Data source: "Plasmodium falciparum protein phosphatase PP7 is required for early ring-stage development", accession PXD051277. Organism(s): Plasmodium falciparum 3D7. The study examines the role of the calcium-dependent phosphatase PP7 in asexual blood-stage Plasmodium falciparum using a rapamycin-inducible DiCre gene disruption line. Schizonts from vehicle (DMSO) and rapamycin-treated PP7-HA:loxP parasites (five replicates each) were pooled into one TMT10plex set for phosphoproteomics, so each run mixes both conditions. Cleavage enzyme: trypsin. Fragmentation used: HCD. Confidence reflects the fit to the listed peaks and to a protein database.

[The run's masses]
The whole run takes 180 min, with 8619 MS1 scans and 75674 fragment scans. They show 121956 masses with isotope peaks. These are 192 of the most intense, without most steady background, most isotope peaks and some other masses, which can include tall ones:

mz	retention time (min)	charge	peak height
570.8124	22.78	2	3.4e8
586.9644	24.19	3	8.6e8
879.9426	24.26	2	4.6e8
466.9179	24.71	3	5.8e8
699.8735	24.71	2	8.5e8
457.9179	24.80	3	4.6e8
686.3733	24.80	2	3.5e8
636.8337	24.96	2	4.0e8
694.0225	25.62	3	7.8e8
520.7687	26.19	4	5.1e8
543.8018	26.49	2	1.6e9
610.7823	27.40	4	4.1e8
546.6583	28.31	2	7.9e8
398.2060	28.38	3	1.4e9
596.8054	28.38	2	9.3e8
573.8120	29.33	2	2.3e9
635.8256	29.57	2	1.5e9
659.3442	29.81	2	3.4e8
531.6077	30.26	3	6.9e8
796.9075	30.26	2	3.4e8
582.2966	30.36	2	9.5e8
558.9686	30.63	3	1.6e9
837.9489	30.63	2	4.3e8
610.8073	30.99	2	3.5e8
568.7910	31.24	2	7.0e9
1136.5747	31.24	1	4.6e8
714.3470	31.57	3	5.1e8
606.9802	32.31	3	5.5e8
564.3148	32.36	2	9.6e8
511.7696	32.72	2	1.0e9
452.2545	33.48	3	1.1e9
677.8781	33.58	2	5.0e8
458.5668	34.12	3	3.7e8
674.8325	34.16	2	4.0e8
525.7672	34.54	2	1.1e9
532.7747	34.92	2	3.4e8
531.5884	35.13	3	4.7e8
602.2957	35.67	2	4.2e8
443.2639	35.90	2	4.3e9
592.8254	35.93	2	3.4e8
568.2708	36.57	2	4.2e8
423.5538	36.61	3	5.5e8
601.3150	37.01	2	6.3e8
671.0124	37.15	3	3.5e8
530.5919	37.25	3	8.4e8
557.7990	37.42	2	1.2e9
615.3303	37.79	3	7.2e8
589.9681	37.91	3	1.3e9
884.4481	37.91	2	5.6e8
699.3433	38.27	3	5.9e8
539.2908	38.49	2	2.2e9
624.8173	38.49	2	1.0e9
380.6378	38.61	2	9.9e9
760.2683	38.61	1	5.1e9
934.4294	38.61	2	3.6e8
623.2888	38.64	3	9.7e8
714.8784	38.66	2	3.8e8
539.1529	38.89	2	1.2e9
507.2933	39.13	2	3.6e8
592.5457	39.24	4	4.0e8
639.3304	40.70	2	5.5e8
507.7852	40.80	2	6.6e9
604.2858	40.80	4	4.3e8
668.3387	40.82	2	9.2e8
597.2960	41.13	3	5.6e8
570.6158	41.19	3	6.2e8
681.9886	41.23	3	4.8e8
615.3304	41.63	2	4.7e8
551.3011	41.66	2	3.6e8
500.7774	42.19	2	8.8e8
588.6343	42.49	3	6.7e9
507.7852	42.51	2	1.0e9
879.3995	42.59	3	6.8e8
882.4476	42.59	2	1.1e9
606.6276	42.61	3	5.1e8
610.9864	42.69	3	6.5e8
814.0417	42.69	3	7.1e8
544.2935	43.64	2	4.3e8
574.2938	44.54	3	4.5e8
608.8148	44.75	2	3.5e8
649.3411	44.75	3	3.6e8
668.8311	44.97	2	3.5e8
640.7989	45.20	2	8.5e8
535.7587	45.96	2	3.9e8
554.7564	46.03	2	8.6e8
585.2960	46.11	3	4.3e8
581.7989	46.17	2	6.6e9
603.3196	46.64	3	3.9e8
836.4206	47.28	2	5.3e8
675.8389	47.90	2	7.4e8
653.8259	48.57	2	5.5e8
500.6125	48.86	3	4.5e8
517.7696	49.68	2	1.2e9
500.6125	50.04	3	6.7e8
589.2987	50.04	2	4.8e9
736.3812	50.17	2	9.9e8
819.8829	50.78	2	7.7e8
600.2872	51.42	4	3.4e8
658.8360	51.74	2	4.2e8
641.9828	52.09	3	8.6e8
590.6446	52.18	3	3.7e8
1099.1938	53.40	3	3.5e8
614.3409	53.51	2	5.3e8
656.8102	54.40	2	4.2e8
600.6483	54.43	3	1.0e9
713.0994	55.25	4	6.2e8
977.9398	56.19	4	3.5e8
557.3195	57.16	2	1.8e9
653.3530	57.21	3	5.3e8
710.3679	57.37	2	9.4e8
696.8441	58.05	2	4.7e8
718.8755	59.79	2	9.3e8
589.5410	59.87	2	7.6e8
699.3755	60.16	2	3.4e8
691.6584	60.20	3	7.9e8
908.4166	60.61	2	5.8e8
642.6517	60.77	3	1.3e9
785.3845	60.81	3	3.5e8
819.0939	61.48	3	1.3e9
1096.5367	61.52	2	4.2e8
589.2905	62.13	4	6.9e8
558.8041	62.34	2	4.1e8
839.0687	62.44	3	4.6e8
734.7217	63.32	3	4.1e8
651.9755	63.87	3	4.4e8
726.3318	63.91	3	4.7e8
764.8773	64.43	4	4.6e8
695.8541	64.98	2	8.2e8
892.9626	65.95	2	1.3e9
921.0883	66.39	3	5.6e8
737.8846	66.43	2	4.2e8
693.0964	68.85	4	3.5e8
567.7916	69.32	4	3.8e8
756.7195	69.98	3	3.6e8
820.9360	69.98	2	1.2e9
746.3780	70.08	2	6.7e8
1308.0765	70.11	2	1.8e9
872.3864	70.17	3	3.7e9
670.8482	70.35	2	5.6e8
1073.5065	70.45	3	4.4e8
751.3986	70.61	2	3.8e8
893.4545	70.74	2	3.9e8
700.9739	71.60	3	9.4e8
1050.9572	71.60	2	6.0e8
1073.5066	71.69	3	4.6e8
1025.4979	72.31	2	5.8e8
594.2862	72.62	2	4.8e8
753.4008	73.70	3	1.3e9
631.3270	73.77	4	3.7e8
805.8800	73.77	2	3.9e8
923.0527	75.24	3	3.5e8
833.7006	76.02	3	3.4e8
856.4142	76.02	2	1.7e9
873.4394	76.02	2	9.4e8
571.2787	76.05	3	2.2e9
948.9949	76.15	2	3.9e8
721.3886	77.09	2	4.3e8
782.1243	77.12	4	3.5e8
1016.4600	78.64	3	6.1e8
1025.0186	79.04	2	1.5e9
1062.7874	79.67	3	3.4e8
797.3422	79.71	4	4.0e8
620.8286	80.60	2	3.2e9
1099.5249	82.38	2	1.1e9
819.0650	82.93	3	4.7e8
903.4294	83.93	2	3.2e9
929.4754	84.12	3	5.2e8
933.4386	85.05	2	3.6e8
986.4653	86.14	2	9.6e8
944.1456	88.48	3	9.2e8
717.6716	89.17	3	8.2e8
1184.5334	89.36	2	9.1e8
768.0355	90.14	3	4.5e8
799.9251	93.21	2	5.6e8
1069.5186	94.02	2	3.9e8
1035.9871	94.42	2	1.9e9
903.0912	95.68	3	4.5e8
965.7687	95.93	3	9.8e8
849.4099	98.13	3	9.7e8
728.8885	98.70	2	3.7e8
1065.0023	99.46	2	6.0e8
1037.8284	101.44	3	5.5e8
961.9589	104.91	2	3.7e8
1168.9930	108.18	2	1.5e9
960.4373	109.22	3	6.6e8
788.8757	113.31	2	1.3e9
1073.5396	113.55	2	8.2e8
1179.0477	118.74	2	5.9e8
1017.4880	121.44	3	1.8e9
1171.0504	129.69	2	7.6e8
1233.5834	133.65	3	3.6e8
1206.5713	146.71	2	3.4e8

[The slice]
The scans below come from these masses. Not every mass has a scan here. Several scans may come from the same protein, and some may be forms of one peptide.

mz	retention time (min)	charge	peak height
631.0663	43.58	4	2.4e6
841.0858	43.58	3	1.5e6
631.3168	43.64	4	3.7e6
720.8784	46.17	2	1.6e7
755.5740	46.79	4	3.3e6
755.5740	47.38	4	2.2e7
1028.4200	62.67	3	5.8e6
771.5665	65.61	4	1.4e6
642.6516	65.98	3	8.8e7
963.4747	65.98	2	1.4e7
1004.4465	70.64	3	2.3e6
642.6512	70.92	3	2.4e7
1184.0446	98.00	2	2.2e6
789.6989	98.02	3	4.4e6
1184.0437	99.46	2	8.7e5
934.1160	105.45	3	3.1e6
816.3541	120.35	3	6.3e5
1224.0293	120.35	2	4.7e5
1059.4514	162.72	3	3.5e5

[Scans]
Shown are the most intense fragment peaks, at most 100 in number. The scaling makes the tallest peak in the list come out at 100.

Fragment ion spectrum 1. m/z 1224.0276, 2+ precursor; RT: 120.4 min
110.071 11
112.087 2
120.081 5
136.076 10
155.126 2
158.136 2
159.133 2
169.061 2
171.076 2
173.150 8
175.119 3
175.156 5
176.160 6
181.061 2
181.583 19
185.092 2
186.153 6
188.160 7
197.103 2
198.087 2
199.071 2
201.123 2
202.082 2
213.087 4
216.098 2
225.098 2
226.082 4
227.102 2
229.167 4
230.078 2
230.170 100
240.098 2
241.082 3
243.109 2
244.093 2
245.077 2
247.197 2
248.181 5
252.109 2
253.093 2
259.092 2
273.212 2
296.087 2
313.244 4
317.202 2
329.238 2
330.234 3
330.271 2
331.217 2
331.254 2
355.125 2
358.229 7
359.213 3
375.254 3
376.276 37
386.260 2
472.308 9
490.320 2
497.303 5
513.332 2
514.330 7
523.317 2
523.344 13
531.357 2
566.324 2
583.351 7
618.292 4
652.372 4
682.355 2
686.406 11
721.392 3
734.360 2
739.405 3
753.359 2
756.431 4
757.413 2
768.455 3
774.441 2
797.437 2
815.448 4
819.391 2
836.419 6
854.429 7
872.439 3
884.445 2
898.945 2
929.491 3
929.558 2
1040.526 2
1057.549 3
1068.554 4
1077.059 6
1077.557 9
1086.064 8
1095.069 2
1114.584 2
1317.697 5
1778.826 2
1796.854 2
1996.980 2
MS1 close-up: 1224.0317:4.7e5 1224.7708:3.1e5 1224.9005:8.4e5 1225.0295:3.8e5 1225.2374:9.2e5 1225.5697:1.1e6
Plausible peptides:
#1 (tmt)-QRS(ph)S(ph)S(ph)DFIQNEYFK(tmt) (98%)
Protein: Vacuolar protein sorting-associated protein 9, putative (PF3D7_0815800, Q8IAZ5)
Marked peaks:
112.087  immonium R-17
120.081  immonium F
136.076  immonium Y
230.170  intact tag
330.234  a1
358.229  b1
376.276  y1
497.303  b2-17
514.330  b2
523.344  y2
583.351  b3-98
686.406  y3
797.437  y4-18
815.448  y4
929.491  y5
1040.526  y6-17
1057.549  y6
1317.697  y8

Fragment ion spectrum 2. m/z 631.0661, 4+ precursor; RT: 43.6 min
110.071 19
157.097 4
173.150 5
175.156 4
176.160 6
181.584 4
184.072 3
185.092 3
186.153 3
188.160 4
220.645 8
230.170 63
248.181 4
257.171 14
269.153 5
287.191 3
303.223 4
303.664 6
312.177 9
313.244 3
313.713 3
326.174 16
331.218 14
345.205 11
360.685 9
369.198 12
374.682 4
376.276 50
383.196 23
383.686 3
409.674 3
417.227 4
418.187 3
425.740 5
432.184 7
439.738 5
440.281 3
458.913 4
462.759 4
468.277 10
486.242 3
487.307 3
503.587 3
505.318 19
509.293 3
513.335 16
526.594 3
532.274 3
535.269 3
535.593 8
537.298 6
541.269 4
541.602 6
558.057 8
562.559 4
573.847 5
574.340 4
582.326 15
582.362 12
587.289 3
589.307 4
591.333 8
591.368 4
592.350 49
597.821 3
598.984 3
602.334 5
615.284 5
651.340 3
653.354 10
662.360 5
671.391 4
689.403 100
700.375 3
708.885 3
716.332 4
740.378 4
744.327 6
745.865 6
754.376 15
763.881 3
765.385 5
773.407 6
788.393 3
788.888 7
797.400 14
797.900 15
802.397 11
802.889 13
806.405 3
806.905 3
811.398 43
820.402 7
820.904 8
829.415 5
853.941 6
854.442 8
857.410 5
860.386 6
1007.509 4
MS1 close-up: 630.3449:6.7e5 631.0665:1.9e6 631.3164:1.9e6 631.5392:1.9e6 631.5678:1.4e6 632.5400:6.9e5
Plausible peptides:
#1 (tmt)-THS(ph)NNLEERTNNIPSEK(tmt) (99%)
Protein: Vacuolar protein sorting-associated protein 9, putative (PF3D7_0815800, Q8IAZ5)
Marked peaks:
110.071  immonium H
157.097  internal-PS-28
185.092  internal-PS
230.170  intact tag
269.153  b3-98(2+)
303.223  a1
326.174  b4-98(2+)
331.218  b1
345.205  y4(2+)
376.276  y1
383.196  b5-98(2+)
432.184  b5(2+)
439.738  b6-98(2+)
440.281  a2
468.277  b2
486.242  internal-RTNN
487.307  y2-18
505.318  y2
537.298  b3-98
574.340  y3-18
592.350  y3
651.340  b4-98
671.391  y4-18
689.403  y4
700.375  y10-17(2+)
708.885  y10(2+)
754.376  b11-98(2+)
765.385  b5-98
773.407  y11(2+)
811.398  b12-98(2+)
860.386  b12(2+)
1007.509  b7-98

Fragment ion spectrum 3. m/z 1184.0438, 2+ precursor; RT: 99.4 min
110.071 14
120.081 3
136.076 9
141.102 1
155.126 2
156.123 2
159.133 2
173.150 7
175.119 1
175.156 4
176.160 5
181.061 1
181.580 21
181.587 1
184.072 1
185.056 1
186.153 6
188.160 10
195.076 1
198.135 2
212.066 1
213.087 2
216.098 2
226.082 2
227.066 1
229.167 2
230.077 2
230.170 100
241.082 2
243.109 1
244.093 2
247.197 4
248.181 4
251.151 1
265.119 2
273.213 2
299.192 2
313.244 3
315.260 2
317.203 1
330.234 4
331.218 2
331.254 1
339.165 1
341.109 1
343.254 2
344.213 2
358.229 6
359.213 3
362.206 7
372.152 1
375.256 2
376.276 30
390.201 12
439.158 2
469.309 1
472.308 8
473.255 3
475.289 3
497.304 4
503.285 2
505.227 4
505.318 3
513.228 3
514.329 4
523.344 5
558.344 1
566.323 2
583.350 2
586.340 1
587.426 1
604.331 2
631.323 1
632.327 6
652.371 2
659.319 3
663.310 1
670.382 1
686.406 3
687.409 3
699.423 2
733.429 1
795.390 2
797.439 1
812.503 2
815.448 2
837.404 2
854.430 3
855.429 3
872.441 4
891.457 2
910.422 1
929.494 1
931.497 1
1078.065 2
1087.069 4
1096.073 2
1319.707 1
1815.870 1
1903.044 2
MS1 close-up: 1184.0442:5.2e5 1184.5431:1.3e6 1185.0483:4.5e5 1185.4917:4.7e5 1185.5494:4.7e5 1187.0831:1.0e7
Relative to scan 1, the neutral mass is about 79.97 Da lighter. The peaks in common include scan 1's b1, b2, y1, y2, y3, y4 and y5.
Plausible peptides:
#1 (tmt)-QRS(ph)SS(ph)DFIQNEYFK(tmt) (75%)
#2 (tmt)-QRSS(ph)S(ph)DFIQNEYFK(tmt) (20%)
Protein: Vacuolar protein sorting-associated protein 9, putative (PF3D7_0815800, Q8IAZ5)
Marked peaks for the first candidate:
120.081  immonium F
136.076  immonium Y
230.170  intact tag
330.234  a1
358.229  b1
376.276  y1
497.304  b2-17
514.329  b2
523.344  y2
583.350  b3-98
670.382  b4-98
686.406  y3
797.439  y4-18
815.448  y4
929.494  y5

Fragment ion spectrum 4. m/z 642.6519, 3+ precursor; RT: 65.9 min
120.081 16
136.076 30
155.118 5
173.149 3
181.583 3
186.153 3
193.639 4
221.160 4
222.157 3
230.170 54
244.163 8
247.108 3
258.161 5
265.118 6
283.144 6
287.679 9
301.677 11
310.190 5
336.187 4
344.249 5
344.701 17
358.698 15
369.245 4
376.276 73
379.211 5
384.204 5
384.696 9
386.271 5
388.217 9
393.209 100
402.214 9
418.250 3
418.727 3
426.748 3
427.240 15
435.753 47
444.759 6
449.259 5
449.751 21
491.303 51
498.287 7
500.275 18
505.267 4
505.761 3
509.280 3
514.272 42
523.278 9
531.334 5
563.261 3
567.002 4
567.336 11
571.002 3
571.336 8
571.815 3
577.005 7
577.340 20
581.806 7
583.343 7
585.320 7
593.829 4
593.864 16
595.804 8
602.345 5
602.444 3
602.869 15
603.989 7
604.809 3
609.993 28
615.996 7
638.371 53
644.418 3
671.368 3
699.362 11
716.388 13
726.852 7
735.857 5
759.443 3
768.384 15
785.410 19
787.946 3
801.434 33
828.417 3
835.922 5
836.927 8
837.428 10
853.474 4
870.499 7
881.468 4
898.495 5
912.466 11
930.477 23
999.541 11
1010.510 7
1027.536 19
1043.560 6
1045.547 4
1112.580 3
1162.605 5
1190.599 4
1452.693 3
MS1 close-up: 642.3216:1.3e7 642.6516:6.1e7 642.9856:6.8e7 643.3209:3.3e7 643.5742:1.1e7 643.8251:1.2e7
Plausible peptides:
#1 (tmt)-RESNS(ph)IEYFDK(tmt) (99%)
Protein: Vacuolar protein sorting-associated protein 9, putative (PF3D7_0815800, Q8IAZ5)
Marked peaks:
120.081  immonium F
136.076  immonium Y
193.639  b1(2+)
230.170  intact tag
258.161  b2(2+)
301.677  b3(2+)
358.698  b4(2+)
376.276  y1
386.271  b1
393.209  b5-98(2+)
449.751  b6-98(2+)
491.303  y2
498.287  b2-17
514.272  b7-98(2+)
563.261  b7(2+)
585.320  b3-17
595.804  b8-98(2+)
602.345  b3
609.993  precursor-98(3+)
638.371  y3
699.362  b4-17
716.388  b4
726.852  b10-98(2+)
785.410  b5-98
801.434  y4
898.495  b6-98
912.466  y5-18
930.477  y5
1027.536  b7-98
1043.560  y6
1112.580  y7-98
1190.599  b8-98
1452.693  b10-98

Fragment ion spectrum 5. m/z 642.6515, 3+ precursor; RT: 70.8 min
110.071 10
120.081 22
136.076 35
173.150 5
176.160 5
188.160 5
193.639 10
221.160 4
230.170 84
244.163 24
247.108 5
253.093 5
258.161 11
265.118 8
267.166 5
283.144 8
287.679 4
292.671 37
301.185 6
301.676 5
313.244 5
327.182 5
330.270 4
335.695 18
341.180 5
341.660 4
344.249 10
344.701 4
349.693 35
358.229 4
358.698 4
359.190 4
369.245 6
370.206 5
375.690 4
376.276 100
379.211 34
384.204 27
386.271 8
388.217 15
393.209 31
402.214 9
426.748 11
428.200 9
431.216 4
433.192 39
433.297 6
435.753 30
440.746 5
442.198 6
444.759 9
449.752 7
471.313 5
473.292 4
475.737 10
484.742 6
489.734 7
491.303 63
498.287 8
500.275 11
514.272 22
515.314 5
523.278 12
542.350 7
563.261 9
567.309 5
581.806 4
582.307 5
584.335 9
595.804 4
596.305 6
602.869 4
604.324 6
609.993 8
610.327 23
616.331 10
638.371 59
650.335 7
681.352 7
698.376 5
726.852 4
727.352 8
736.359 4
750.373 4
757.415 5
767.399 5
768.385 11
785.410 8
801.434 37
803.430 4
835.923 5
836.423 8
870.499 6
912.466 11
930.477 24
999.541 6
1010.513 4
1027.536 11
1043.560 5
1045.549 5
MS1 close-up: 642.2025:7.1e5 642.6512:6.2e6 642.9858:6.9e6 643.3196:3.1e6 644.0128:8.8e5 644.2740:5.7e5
Same precursor as scan 4, but 5 min later. A modification may sit on another residue here, which would move the fragments between the two sites. Shared peaks include that scan's b2(2+), b7(2+), y1, y2, y3, y4, y5 and y6.
Plausible peptides:
#1 (tmt)-RES(ph)NSIEYFDK(tmt) (98%)
Protein: Vacuolar protein sorting-associated protein 9, putative (PF3D7_0815800, Q8IAZ5)
Marked peaks:
120.081  immonium F
136.076  immonium Y
193.639  b1(2+)
230.170  intact tag
258.161  b2(2+)
292.671  b3-98(2+)
341.660  b3(2+)
349.693  b4-98(2+)
376.276  y1
386.271  b1
393.209  b5-98(2+)
433.192  b5-18(2+)
442.198  b5(2+)
449.752  b6-98(2+)
473.292  y2-18
489.734  b6-18(2+)
491.303  y2
498.287  b2-17
514.272  b7-98(2+)
515.314  b2
563.261  b7(2+)
584.335  b3-98
595.804  b8-98(2+)
596.305  b8-98(2+) iso1
609.993  precursor-98(3+)
638.371  y3
698.376  b4-98
726.852  b10-98(2+)
785.410  b5-98
801.434  y4
912.466  y5-18
930.477  y5
1027.536  b7-98
1043.560  y6

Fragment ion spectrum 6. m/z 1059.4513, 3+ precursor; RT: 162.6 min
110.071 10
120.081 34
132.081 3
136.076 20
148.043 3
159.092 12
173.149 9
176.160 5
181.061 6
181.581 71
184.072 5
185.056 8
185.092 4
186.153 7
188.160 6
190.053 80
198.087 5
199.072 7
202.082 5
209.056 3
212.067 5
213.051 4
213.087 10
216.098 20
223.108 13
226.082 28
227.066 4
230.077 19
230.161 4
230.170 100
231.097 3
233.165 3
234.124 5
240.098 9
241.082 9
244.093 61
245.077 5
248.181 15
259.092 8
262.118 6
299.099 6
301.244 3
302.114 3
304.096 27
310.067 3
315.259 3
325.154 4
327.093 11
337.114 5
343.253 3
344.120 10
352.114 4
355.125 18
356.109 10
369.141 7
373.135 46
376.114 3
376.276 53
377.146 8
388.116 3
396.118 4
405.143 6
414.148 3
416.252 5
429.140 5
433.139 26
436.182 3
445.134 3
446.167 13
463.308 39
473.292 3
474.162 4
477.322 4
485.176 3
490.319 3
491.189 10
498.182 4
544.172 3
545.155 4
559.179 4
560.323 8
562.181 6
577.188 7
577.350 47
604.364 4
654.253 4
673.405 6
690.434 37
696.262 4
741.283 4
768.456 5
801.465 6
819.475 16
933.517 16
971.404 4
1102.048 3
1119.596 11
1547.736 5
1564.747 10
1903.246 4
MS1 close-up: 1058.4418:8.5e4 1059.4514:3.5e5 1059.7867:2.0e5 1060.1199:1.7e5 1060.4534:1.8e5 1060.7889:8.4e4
Plausible peptides:
#1 (ac)-M(ox)NEEVSYNDNFIFS(ph)NDWNELNSK(tmt) (55%)
#2 (ac)-M(ox)NEEVS(ph)YNDNFIFSNDWNELNSK(tmt) (40%)
Protein: Vacuolar protein sorting-associated protein 9, putative (PF3D7_0815800, Q8IAZ5)
Marked peaks for the first candidate:
120.081  immonium F
136.076  immonium Y
159.092  immonium W
190.053  b1
230.170  intact tag
240.098  b2-64
304.096  b2
344.120  internal-NDN
355.125  internal-NEE-18
369.141  b3-64
373.135  internal-NEE
376.276  y1
377.146  internal-DNF
405.143  a3
433.139  b3
463.308  y2
491.189  internal-NDNF
498.182  b4-64
544.172  b4-18
545.155  b4-17
560.323  y3-17
562.181  b4
577.350  y3
673.405  y4-17
690.434  y4
801.465  y5-18
819.475  y5
933.517  y6
1119.596  y7
1564.747  y11-98

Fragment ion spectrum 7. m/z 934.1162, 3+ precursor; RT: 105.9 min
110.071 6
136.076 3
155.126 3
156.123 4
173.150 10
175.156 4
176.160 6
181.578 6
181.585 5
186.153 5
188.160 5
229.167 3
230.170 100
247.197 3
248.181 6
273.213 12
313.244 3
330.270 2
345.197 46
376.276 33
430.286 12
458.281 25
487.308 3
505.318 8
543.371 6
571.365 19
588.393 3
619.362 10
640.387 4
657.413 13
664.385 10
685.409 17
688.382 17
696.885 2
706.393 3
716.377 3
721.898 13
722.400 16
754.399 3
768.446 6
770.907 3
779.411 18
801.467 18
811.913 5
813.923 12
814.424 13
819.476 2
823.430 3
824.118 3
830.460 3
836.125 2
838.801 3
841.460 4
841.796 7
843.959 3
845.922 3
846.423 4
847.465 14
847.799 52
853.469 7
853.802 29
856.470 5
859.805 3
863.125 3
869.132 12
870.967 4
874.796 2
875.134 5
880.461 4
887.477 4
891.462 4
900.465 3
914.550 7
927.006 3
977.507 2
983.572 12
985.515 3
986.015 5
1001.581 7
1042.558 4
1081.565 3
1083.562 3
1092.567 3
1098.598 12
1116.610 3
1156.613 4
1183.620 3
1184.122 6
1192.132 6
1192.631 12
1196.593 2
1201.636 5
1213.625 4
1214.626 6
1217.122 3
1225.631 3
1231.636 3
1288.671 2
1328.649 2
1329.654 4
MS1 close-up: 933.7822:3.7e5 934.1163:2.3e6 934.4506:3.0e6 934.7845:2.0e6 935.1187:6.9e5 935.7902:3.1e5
Plausible peptides:
#1 (tmt)-DLLNM(ox)S(ph)K(tmt)DDDSILS(ph)NEK(tmt) (98%)
Protein: Vacuolar protein sorting-associated protein 9, putative (PF3D7_0815800, Q8IAZ5)
Marked peaks:
230.170  intact tag
345.197  b1
376.276  y1
430.286  a2
458.281  b2
487.308  y2-18
505.318  y2
543.371  a3
571.365  b3
619.362  y3
657.413  a4
685.409  b4
688.382  y4-98
768.446  b5-64
801.467  y5-98
845.922  b11-98(2+)
846.423  b11-98(2+) iso1
914.550  y6-98
1001.581  y7-98
1116.610  y8-98
1231.636  y9-98

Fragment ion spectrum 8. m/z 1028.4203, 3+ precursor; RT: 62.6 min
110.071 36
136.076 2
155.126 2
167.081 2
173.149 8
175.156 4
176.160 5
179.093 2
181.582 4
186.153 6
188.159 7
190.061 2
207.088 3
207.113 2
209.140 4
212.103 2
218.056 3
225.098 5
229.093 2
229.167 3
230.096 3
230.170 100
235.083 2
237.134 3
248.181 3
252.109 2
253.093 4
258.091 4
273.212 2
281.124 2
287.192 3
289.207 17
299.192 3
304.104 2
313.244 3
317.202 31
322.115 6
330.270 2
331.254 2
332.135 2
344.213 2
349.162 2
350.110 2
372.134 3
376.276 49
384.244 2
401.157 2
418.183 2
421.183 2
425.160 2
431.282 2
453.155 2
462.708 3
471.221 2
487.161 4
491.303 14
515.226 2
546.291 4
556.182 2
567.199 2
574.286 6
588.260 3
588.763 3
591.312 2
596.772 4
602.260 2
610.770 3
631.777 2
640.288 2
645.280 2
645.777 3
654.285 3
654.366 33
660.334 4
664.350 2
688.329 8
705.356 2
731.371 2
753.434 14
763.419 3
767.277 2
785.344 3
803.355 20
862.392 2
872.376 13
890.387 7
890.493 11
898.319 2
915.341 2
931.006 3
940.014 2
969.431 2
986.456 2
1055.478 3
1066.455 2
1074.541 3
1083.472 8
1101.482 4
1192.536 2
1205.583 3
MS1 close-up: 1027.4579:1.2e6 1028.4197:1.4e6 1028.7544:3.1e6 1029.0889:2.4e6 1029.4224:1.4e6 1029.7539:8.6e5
Plausible peptides:
#1 (tmt)-SPC(cam)NDSPNHS(ph)FNNMS(ph)DHVYDK(tmt) (80%)
#2 (tmt)-SPC(cam)NDS(ph)PNHSFNNMS(ph)DHVYDK(tmt) (15%)
Protein: Vacuolar protein sorting-associated protein 9, putative (PF3D7_0815800, Q8IAZ5)
Marked peaks for the first candidate:
110.071  immonium H
136.076  immonium Y
209.140  internal-HV-28
212.103  internal-PN
225.098  internal-DH-28
229.093  internal-NN
230.096  internal-PC(cam)-28
230.170  intact tag
237.134  internal-HV
252.109  internal-NH
253.093  internal-DH
258.091  internal-PC(cam)
289.207  a1
317.202  b1
349.162  internal-PNH
372.134  internal-PC(cam)N
376.276  y1
487.161  internal-PC(cam)ND
491.303  y2
515.226  internal-DHVY
546.291  a3
574.286  b3
610.770  b9-18(2+)
654.285  b10-98(2+)
654.366  y3
660.334  a4
688.329  b4
753.434  y4
785.344  b5-18
803.355  b5
862.392  a6
872.376  b6-18
890.387  b6
890.493  y5
969.431  b7-18
1074.541  y7-98
1083.472  b8-18
1101.482  b8
1205.583  y8-98

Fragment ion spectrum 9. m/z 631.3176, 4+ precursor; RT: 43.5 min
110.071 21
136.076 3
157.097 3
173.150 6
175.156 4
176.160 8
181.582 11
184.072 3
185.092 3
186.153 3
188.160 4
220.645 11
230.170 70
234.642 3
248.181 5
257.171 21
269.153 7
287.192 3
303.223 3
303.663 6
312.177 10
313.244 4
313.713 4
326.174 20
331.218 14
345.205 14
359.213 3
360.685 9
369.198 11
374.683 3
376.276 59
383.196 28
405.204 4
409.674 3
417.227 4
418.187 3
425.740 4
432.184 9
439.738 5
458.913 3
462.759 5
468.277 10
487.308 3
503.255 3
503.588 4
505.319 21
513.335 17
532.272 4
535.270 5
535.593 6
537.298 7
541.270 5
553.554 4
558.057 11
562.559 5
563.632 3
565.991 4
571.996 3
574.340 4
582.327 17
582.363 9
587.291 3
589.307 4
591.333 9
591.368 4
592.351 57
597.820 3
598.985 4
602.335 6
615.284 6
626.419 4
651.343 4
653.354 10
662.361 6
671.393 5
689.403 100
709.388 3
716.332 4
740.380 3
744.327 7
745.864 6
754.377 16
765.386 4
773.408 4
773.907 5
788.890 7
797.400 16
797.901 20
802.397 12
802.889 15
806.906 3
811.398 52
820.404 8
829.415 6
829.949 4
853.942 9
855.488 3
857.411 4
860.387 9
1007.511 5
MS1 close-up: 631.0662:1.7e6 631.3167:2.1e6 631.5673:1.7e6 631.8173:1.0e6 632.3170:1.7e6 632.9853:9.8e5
Plausible peptides:
#1 (tmt)-THS(ph)NNLEERTNNIPSEK(tmt) with an M+1 precursor (99%)
Protein: Vacuolar protein sorting-associated protein 9, putative (PF3D7_0815800, Q8IAZ5)
Marked peaks:
110.071  immonium H
157.097  internal-PS-28
185.092  internal-PS
230.170  intact tag
234.642  b2(2+)
269.153  b3-98(2+)
303.223  a1
326.174  b4-98(2+)
331.218  b1
345.205  y4(2+)
376.276  y1
383.196  b5-98(2+)
432.184  b5(2+)
439.738  b6-98(2+)
468.277  b2
487.308  y2-18
505.319  y2
537.298  b3-98
574.340  y3-18
592.351  y3
651.343  b4-98
671.393  y4-18
689.403  y4
754.377  b11-98(2+)
765.386  b5-98
773.408  y11(2+)
773.907  y11(2+) iso1
811.398  b12-98(2+)
829.949  y12(2+)
860.387  b12(2+)
1007.511  b7-98

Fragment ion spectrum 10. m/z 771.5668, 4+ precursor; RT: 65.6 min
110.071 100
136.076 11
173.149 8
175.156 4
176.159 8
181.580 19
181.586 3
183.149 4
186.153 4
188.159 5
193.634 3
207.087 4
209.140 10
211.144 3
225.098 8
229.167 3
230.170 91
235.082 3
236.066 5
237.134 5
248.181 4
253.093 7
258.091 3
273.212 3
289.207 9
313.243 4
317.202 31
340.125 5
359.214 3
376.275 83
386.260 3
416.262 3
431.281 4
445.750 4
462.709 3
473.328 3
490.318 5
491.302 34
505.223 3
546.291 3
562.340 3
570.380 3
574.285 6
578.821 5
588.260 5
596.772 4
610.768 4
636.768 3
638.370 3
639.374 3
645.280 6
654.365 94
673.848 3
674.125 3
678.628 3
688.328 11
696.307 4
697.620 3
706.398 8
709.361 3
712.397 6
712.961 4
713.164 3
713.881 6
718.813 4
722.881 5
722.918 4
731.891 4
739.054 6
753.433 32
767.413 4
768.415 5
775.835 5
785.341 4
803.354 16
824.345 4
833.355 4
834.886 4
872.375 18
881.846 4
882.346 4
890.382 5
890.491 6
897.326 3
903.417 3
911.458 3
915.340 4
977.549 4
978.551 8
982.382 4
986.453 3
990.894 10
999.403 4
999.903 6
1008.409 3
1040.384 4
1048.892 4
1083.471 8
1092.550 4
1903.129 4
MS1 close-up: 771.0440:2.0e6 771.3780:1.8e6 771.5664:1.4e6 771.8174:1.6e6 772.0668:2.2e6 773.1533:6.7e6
Plausible peptides:
#1 (tmt)-SPC(cam)NDS(ph)PNHS(ph)FNNMSDHVYDK(tmt) (99%)
Protein: Vacuolar protein sorting-associated protein 9, putative (PF3D7_0815800, Q8IAZ5)
Marked peaks:
110.071  immonium H
136.076  immonium Y
209.140  internal-HV-28
225.098  internal-DH-28
230.170  intact tag
237.134  internal-HV
253.093  internal-DH
258.091  internal-PC(cam)
289.207  a1
317.202  b1
340.125  internal-SDH
376.275  y1
386.260  a2
445.750  y5(2+)
491.302  y2
546.291  a3
574.285  b3
610.768  b9-98(2+)
654.365  y3
688.328  b4
753.433  y4
785.341  b5-18
803.354  b5
872.375  b6-98
881.846  b13-98(2+)
882.346  b13-98(2+) iso1
890.491  y5
1083.471  b8-98
1092.550  y7

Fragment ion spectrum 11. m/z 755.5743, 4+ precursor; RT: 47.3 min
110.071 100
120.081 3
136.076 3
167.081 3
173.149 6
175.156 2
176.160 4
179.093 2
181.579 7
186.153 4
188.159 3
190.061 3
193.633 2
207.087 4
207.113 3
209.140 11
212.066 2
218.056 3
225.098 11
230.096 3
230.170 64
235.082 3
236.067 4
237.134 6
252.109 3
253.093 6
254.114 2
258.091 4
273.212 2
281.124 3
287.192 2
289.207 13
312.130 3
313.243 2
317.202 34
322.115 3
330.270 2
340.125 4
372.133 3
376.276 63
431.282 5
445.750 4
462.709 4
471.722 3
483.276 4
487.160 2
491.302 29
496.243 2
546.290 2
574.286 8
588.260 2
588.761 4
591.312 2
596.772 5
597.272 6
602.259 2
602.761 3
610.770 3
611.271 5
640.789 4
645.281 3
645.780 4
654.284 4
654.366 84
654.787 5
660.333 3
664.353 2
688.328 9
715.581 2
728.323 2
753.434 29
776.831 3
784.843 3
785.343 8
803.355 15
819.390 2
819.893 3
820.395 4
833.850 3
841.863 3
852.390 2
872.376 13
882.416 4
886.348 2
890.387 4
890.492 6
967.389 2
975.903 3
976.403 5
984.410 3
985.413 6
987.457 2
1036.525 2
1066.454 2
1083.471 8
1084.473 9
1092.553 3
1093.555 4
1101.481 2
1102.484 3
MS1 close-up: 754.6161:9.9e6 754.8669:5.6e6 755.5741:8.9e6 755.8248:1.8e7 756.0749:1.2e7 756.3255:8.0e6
Against scan 10, the neutral mass is about 63.97 Da lighter. The peaks in common include scan 10's b5, y1, y2, y3, y4, y5, y5(2+) and y7.
Plausible peptides:
#1 (tmt)-SPC(cam)NDSPNHS(ph)FNNM(ox)SDHVYDK(tmt) (70%)
#2 (tmt)-SPC(cam)NDS(ph)PNHSFNNM(ox)SDHVYDK(tmt) (25%)
Protein: Vacuolar protein sorting-associated protein 9, putative (PF3D7_0815800, Q8IAZ5)
Marked peaks for the first candidate:
110.071  immonium H
120.081  immonium F
136.076  immonium Y
209.140  internal-HV-28
225.098  internal-DH-28
230.096  internal-PC(cam)-28
230.170  intact tag
237.134  internal-HV
252.109  internal-NH
253.093  internal-DH
258.091  internal-PC(cam)
289.207  a1
317.202  b1
322.115  internal-SDH-18
340.125  internal-SDH
372.133  internal-PC(cam)N
376.276  y1
445.750  y5(2+)
487.160  internal-PC(cam)ND
491.302  y2
546.290  a3
574.286  b3
610.770  b9-18(2+)
654.284  b10-98(2+)
654.366  y3
654.787  b10-98(2+) iso1
660.333  a4
688.328  b4
753.434  y4
784.843  b12-98(2+)
785.343  b5-18
803.355  b5
841.863  b13-98(2+)
872.376  b6-18
890.387  b6
890.492  y5
1083.471  b8-18
1084.473  b8-18 iso1
1092.553  y7
1093.555  y7 iso1
1101.481  b8
1102.484  b8 iso1

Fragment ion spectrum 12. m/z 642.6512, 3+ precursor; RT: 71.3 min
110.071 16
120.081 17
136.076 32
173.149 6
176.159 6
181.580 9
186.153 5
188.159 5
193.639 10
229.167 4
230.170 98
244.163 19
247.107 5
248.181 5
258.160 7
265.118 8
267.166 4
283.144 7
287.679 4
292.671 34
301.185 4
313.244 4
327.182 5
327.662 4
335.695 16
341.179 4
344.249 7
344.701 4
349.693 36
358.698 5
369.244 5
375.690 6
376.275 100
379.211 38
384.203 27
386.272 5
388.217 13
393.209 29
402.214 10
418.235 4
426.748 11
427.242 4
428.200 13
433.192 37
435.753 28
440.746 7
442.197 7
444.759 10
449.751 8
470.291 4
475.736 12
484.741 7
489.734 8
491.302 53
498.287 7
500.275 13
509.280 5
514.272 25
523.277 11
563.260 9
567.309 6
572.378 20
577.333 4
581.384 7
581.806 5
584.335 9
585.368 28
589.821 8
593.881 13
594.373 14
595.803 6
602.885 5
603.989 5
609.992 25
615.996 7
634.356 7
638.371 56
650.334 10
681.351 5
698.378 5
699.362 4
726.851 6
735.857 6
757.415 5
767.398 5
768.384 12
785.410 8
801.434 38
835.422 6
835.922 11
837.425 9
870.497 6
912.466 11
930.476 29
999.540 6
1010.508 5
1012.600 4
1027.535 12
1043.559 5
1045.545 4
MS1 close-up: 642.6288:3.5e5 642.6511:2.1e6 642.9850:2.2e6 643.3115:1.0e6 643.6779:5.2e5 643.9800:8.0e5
The same precursor as scan 5. Recurring here: that scan's b5(2+), b7(2+), y1, y2, y3, y4, y5 and y6.
Plausible peptides:
#1 (tmt)-RES(ph)NSIEYFDK(tmt) (90%)
#2 (tmt)-RESNS(ph)IEYFDK(tmt) (10%)
Protein: Vacuolar protein sorting-associated protein 9, putative (PF3D7_0815800, Q8IAZ5)
Marked peaks for the first candidate:
120.081  immonium F
136.076  immonium Y
193.639  b1(2+)
230.170  intact tag
258.160  b2(2+)
292.671  b3-98(2+)
349.693  b4-98(2+)
376.275  y1
386.272  b1
393.209  b5-98(2+)
433.192  b5-18(2+)
442.197  b5(2+)
449.751  b6-98(2+)
489.734  b6-18(2+)
491.302  y2
498.287  b2-17
514.272  b7-98(2+)
563.260  b7(2+)
584.335  b3-98
595.803  b8-98(2+)
609.992  precursor-98(3+)
638.371  y3
698.378  b4-98
726.851  b10-98(2+)
785.410  b5-98
801.434  y4
912.466  y5-18
930.476  y5
1027.535  b7-98
1043.559  y6

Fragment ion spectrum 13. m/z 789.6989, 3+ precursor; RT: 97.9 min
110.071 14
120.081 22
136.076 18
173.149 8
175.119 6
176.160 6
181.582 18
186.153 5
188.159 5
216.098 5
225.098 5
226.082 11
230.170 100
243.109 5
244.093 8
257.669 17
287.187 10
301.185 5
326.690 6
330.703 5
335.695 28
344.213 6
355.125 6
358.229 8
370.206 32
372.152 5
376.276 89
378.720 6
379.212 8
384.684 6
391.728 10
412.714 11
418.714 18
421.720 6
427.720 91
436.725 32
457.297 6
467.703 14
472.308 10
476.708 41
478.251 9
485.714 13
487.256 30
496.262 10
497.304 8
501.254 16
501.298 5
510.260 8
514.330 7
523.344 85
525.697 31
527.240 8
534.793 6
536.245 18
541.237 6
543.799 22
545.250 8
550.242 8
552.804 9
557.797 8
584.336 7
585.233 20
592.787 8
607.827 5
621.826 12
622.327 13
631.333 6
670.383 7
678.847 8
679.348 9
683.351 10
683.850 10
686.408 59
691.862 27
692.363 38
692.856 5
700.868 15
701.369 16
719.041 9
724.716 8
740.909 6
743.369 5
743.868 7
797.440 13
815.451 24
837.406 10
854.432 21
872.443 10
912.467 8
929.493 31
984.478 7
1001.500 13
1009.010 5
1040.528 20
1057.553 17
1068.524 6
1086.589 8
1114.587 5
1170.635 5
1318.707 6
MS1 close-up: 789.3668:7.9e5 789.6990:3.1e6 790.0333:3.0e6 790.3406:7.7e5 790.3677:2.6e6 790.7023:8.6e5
Against scan 1, this peptide measures about 79.97 Da lighter. Recurring here: scan 1's b1, b2, y1, y2, y3, y4, y5 and y6.
Plausible peptides:
#1 (tmt)-QRSS(ph)S(ph)DFIQNEYFK(tmt) (98%)
Protein: Vacuolar protein sorting-associated protein 9, putative (PF3D7_0815800, Q8IAZ5)
Marked peaks:
120.081  immonium F
136.076  immonium Y
230.170  intact tag
257.669  b2(2+)
301.185  b3(2+)
335.695  b4-98(2+)
358.229  b1
372.152  internal-QNE
376.276  y1
384.684  b4(2+)
476.708  b6-98(2+)
497.304  b2-17
514.330  b2
523.344  y2
525.697  b6(2+)
550.242  b7-98(2+)
584.336  b3-17
670.383  b4-98
686.408  y3
797.440  y4-18
815.451  y4
912.467  y5-17
929.493  y5
1040.528  y6-17
1057.553  y6
1170.635  y7

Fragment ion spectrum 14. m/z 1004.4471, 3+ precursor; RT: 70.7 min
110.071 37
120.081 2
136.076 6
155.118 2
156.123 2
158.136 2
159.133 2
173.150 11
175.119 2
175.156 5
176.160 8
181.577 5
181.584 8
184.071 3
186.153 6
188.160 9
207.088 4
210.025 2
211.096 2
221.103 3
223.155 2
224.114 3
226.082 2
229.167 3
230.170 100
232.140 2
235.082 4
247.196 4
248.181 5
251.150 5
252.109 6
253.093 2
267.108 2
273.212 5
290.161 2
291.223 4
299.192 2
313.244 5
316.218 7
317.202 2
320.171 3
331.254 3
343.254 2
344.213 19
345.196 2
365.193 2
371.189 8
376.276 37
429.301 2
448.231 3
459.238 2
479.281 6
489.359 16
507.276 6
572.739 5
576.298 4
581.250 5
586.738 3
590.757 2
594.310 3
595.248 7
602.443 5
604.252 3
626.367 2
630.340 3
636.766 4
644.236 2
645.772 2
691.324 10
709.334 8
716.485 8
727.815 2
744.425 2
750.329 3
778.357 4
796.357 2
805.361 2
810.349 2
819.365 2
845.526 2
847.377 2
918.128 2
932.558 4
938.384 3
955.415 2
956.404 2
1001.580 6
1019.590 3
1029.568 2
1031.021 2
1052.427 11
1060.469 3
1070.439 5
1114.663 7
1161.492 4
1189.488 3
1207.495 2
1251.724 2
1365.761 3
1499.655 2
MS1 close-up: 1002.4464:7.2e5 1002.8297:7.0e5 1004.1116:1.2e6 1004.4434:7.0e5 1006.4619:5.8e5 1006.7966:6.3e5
Plausible peptides:
#1 (tmt)-NYSDS(ph)C(cam)NHM(ox)INHIS(ph)SENIIK(tmt) with an M+1 precursor (95%)
Protein: Vacuolar protein sorting-associated protein 9, putative (PF3D7_0815800, Q8IAZ5)
Marked peaks:
110.071  immonium H
136.076  immonium Y
223.155  internal-HI-28
224.114  internal-NH-28
230.170  intact tag
251.150  internal-HI
252.109  internal-NH
316.218  a1
344.213  b1
365.193  internal-INH
376.276  y1
479.281  a2
489.359  y2
507.276  b2
576.298  b3-18
594.310  b3
595.248  b8-98(2+)
602.443  y3
626.367  y9-98(2+)
644.236  b8(2+)
691.324  b4-18
709.334  b4
716.485  y4
778.357  b5-98
845.526  y5
932.558  y6
938.384  b6-98
1001.580  y7-98
1052.427  b7-98
1114.663  y8-98
1189.488  b8-98
1251.724  y9-98
1365.761  y10-98

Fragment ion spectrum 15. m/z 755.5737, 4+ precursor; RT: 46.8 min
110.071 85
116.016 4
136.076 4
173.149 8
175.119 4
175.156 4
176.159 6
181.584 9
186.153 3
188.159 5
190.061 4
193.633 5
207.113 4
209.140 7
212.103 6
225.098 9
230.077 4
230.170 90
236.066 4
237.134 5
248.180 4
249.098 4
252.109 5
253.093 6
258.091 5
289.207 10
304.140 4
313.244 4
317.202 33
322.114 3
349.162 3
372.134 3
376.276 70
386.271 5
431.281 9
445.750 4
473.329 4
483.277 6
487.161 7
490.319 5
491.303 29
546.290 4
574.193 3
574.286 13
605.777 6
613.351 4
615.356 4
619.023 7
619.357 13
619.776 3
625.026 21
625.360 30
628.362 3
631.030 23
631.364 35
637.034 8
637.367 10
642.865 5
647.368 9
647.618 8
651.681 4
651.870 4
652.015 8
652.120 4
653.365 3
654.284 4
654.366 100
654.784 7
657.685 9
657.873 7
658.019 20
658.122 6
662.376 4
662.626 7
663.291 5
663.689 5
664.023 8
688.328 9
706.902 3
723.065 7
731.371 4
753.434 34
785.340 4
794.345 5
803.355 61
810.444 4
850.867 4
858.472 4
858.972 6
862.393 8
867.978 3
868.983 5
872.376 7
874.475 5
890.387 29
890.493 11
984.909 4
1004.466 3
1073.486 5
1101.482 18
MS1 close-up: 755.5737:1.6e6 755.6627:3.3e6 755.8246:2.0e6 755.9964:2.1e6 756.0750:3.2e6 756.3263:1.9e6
Against scan 10, the neutral mass is about 63.97 Da lighter. Shared peaks include scan 10's b4, b5, y1, y2, y3, y4, y5 and y5(2+).
Plausible peptides:
#1 (tmt)-SPC(cam)NDSPNHSFNNM(ox)S(ph)DHVYDK(tmt) (85%)
#2 (tmt)-SPC(cam)NDSPNHS(ph)FNNM(ox)SDHVYDK(tmt) (10%)
Protein: Vacuolar protein sorting-associated protein 9, putative (PF3D7_0815800, Q8IAZ5)
Marked peaks for the first candidate:
110.071  immonium H
136.076  immonium Y
209.140  internal-HV-28
212.103  internal-PN
225.098  internal-HS
230.077  internal-ND
230.170  intact tag
237.134  internal-HV
252.109  internal-NH
253.093  internal-DH
258.091  internal-PC(cam)
289.207  a1
317.202  b1
349.162  internal-PNH
372.134  internal-PC(cam)N
376.276  y1
445.750  y5(2+)
487.161  internal-PC(cam)ND
491.303  y2
546.290  a3
574.193  internal-PC(cam)NDS
574.286  b3
619.776  b9(2+)
654.284  b10-18(2+)
654.366  y3
654.784  b10-17(2+)
663.291  b10(2+)
688.328  b4
753.434  y4
785.340  b5-18
803.355  b5
850.867  b13(2+)
862.393  a6
872.376  b6-18
890.387  b6
890.493  y5
1073.486  a8
1101.482  b8

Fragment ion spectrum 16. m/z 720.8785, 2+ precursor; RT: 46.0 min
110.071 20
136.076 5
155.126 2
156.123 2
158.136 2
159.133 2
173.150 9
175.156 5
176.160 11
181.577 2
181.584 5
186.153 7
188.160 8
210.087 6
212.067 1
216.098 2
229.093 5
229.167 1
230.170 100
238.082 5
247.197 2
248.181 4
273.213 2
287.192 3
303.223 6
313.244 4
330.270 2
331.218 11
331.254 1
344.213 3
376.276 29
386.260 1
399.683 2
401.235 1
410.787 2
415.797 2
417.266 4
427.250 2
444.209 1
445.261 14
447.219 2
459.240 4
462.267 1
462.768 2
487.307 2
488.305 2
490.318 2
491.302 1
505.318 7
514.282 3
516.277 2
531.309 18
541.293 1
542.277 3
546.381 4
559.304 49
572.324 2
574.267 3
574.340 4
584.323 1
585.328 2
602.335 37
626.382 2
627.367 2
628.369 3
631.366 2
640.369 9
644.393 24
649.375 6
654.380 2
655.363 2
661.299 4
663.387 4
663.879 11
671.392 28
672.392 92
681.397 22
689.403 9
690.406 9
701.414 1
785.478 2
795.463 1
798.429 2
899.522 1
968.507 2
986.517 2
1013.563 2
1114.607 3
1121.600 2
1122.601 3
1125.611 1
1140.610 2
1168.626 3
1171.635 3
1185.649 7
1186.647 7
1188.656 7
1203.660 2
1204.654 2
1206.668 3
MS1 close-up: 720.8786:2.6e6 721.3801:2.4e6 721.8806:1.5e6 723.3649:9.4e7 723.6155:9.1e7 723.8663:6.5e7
Compared with scan 2, this peptide measures about 1080.49 Da lighter. Shared peaks include scan 2's b1, y1 and y2.
Plausible peptides:
#1 (tmt)-TNNIPS(ph)EK(tmt) (99%)
Protein: Vacuolar protein sorting-associated protein 9, putative (PF3D7_0815800, Q8IAZ5)
Marked peaks:
230.170  intact tag
303.223  a1
331.218  b1
376.276  y1
417.266  a2
427.250  b2-18
445.261  b2
487.307  y2-18
505.318  y2
531.309  a3
541.293  b3-18
542.277  b3-17
559.304  b3
574.340  y3-98
644.393  a4
654.380  b4-18
655.363  b4-17
671.392  y4-98
672.392  b4

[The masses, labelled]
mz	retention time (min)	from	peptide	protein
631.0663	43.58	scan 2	(tmt)-THS(ph)NNLEERTNNIPSEK(tmt)	Vacuolar protein sorting-associated protein 9, putative (Q8IAZ5)
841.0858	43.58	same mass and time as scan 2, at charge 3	(tmt)-THS(ph)NNLEERTNNIPSEK(tmt)	Vacuolar protein sorting-associated protein 9, putative (Q8IAZ5)
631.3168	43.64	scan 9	(tmt)-THS(ph)NNLEERTNNIPSEK(tmt) with an M+1 precursor	Vacuolar protein sorting-associated protein 9, putative (Q8IAZ5)
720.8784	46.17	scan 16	(tmt)-TNNIPS(ph)EK(tmt)	Vacuolar protein sorting-associated protein 9, putative (Q8IAZ5)
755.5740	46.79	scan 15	(tmt)-SPC(cam)NDSPNHSFNNM(ox)S(ph)DHVYDK(tmt) (site uncertain)	Vacuolar protein sorting-associated protein 9, putative (Q8IAZ5)
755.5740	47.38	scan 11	(tmt)-SPC(cam)NDSPNHS(ph)FNNM(ox)SDHVYDK(tmt) (site uncertain)	Vacuolar protein sorting-associated protein 9, putative (Q8IAZ5)
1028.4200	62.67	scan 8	(tmt)-SPC(cam)NDSPNHS(ph)FNNMS(ph)DHVYDK(tmt) (site uncertain)	Vacuolar protein sorting-associated protein 9, putative (Q8IAZ5)
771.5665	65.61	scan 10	(tmt)-SPC(cam)NDS(ph)PNHS(ph)FNNMSDHVYDK(tmt)	Vacuolar protein sorting-associated protein 9, putative (Q8IAZ5)
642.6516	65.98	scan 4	(tmt)-RESNS(ph)IEYFDK(tmt)	Vacuolar protein sorting-associated protein 9, putative (Q8IAZ5)
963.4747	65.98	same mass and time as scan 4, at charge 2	(tmt)-RESNS(ph)IEYFDK(tmt)	Vacuolar protein sorting-associated protein 9, putative (Q8IAZ5)
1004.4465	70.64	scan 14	(tmt)-NYSDS(ph)C(cam)NHM(ox)INHIS(ph)SENIIK(tmt) with an M+1 precursor	Vacuolar protein sorting-associated protein 9, putative (Q8IAZ5)
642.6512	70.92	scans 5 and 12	(tmt)-RES(ph)NSIEYFDK(tmt)	Vacuolar protein sorting-associated protein 9, putative (Q8IAZ5)
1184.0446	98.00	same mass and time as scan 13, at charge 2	(tmt)-QRSS(ph)S(ph)DFIQNEYFK(tmt)	Vacuolar protein sorting-associated protein 9, putative (Q8IAZ5)
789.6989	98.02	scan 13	(tmt)-QRSS(ph)S(ph)DFIQNEYFK(tmt)	Vacuolar protein sorting-associated protein 9, putative (Q8IAZ5)
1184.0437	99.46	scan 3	(tmt)-QRS(ph)SS(ph)DFIQNEYFK(tmt) (site uncertain)	Vacuolar protein sorting-associated protein 9, putative (Q8IAZ5)
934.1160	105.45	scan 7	(tmt)-DLLNM(ox)S(ph)K(tmt)DDDSILS(ph)NEK(tmt)	Vacuolar protein sorting-associated protein 9, putative (Q8IAZ5)
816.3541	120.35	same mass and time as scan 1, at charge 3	(tmt)-QRS(ph)S(ph)S(ph)DFIQNEYFK(tmt)	Vacuolar protein sorting-associated protein 9, putative (Q8IAZ5)
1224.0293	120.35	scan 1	(tmt)-QRS(ph)S(ph)S(ph)DFIQNEYFK(tmt)	Vacuolar protein sorting-associated protein 9, putative (Q8IAZ5)
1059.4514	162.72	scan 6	(ac)-M(ox)NEEVSYNDNFIFS(ph)NDWNELNSK(tmt) (site uncertain)	Vacuolar protein sorting-associated protein 9, putative (Q8IAZ5)

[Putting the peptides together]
- Scans 1, 2, 3, 4, 5, 6, 7, 8, 9, 10, 11, 12, 13, 14, 15 and 16: 8 peptides of Vacuolar protein sorting-associated protein 9, putative (PF3D7_0815800, Q8IAZ5). These scans cover residues 1-23, 299-312, 371-381, 404-423, 616-636, 647-663 and 762-778 of its 1833 residues.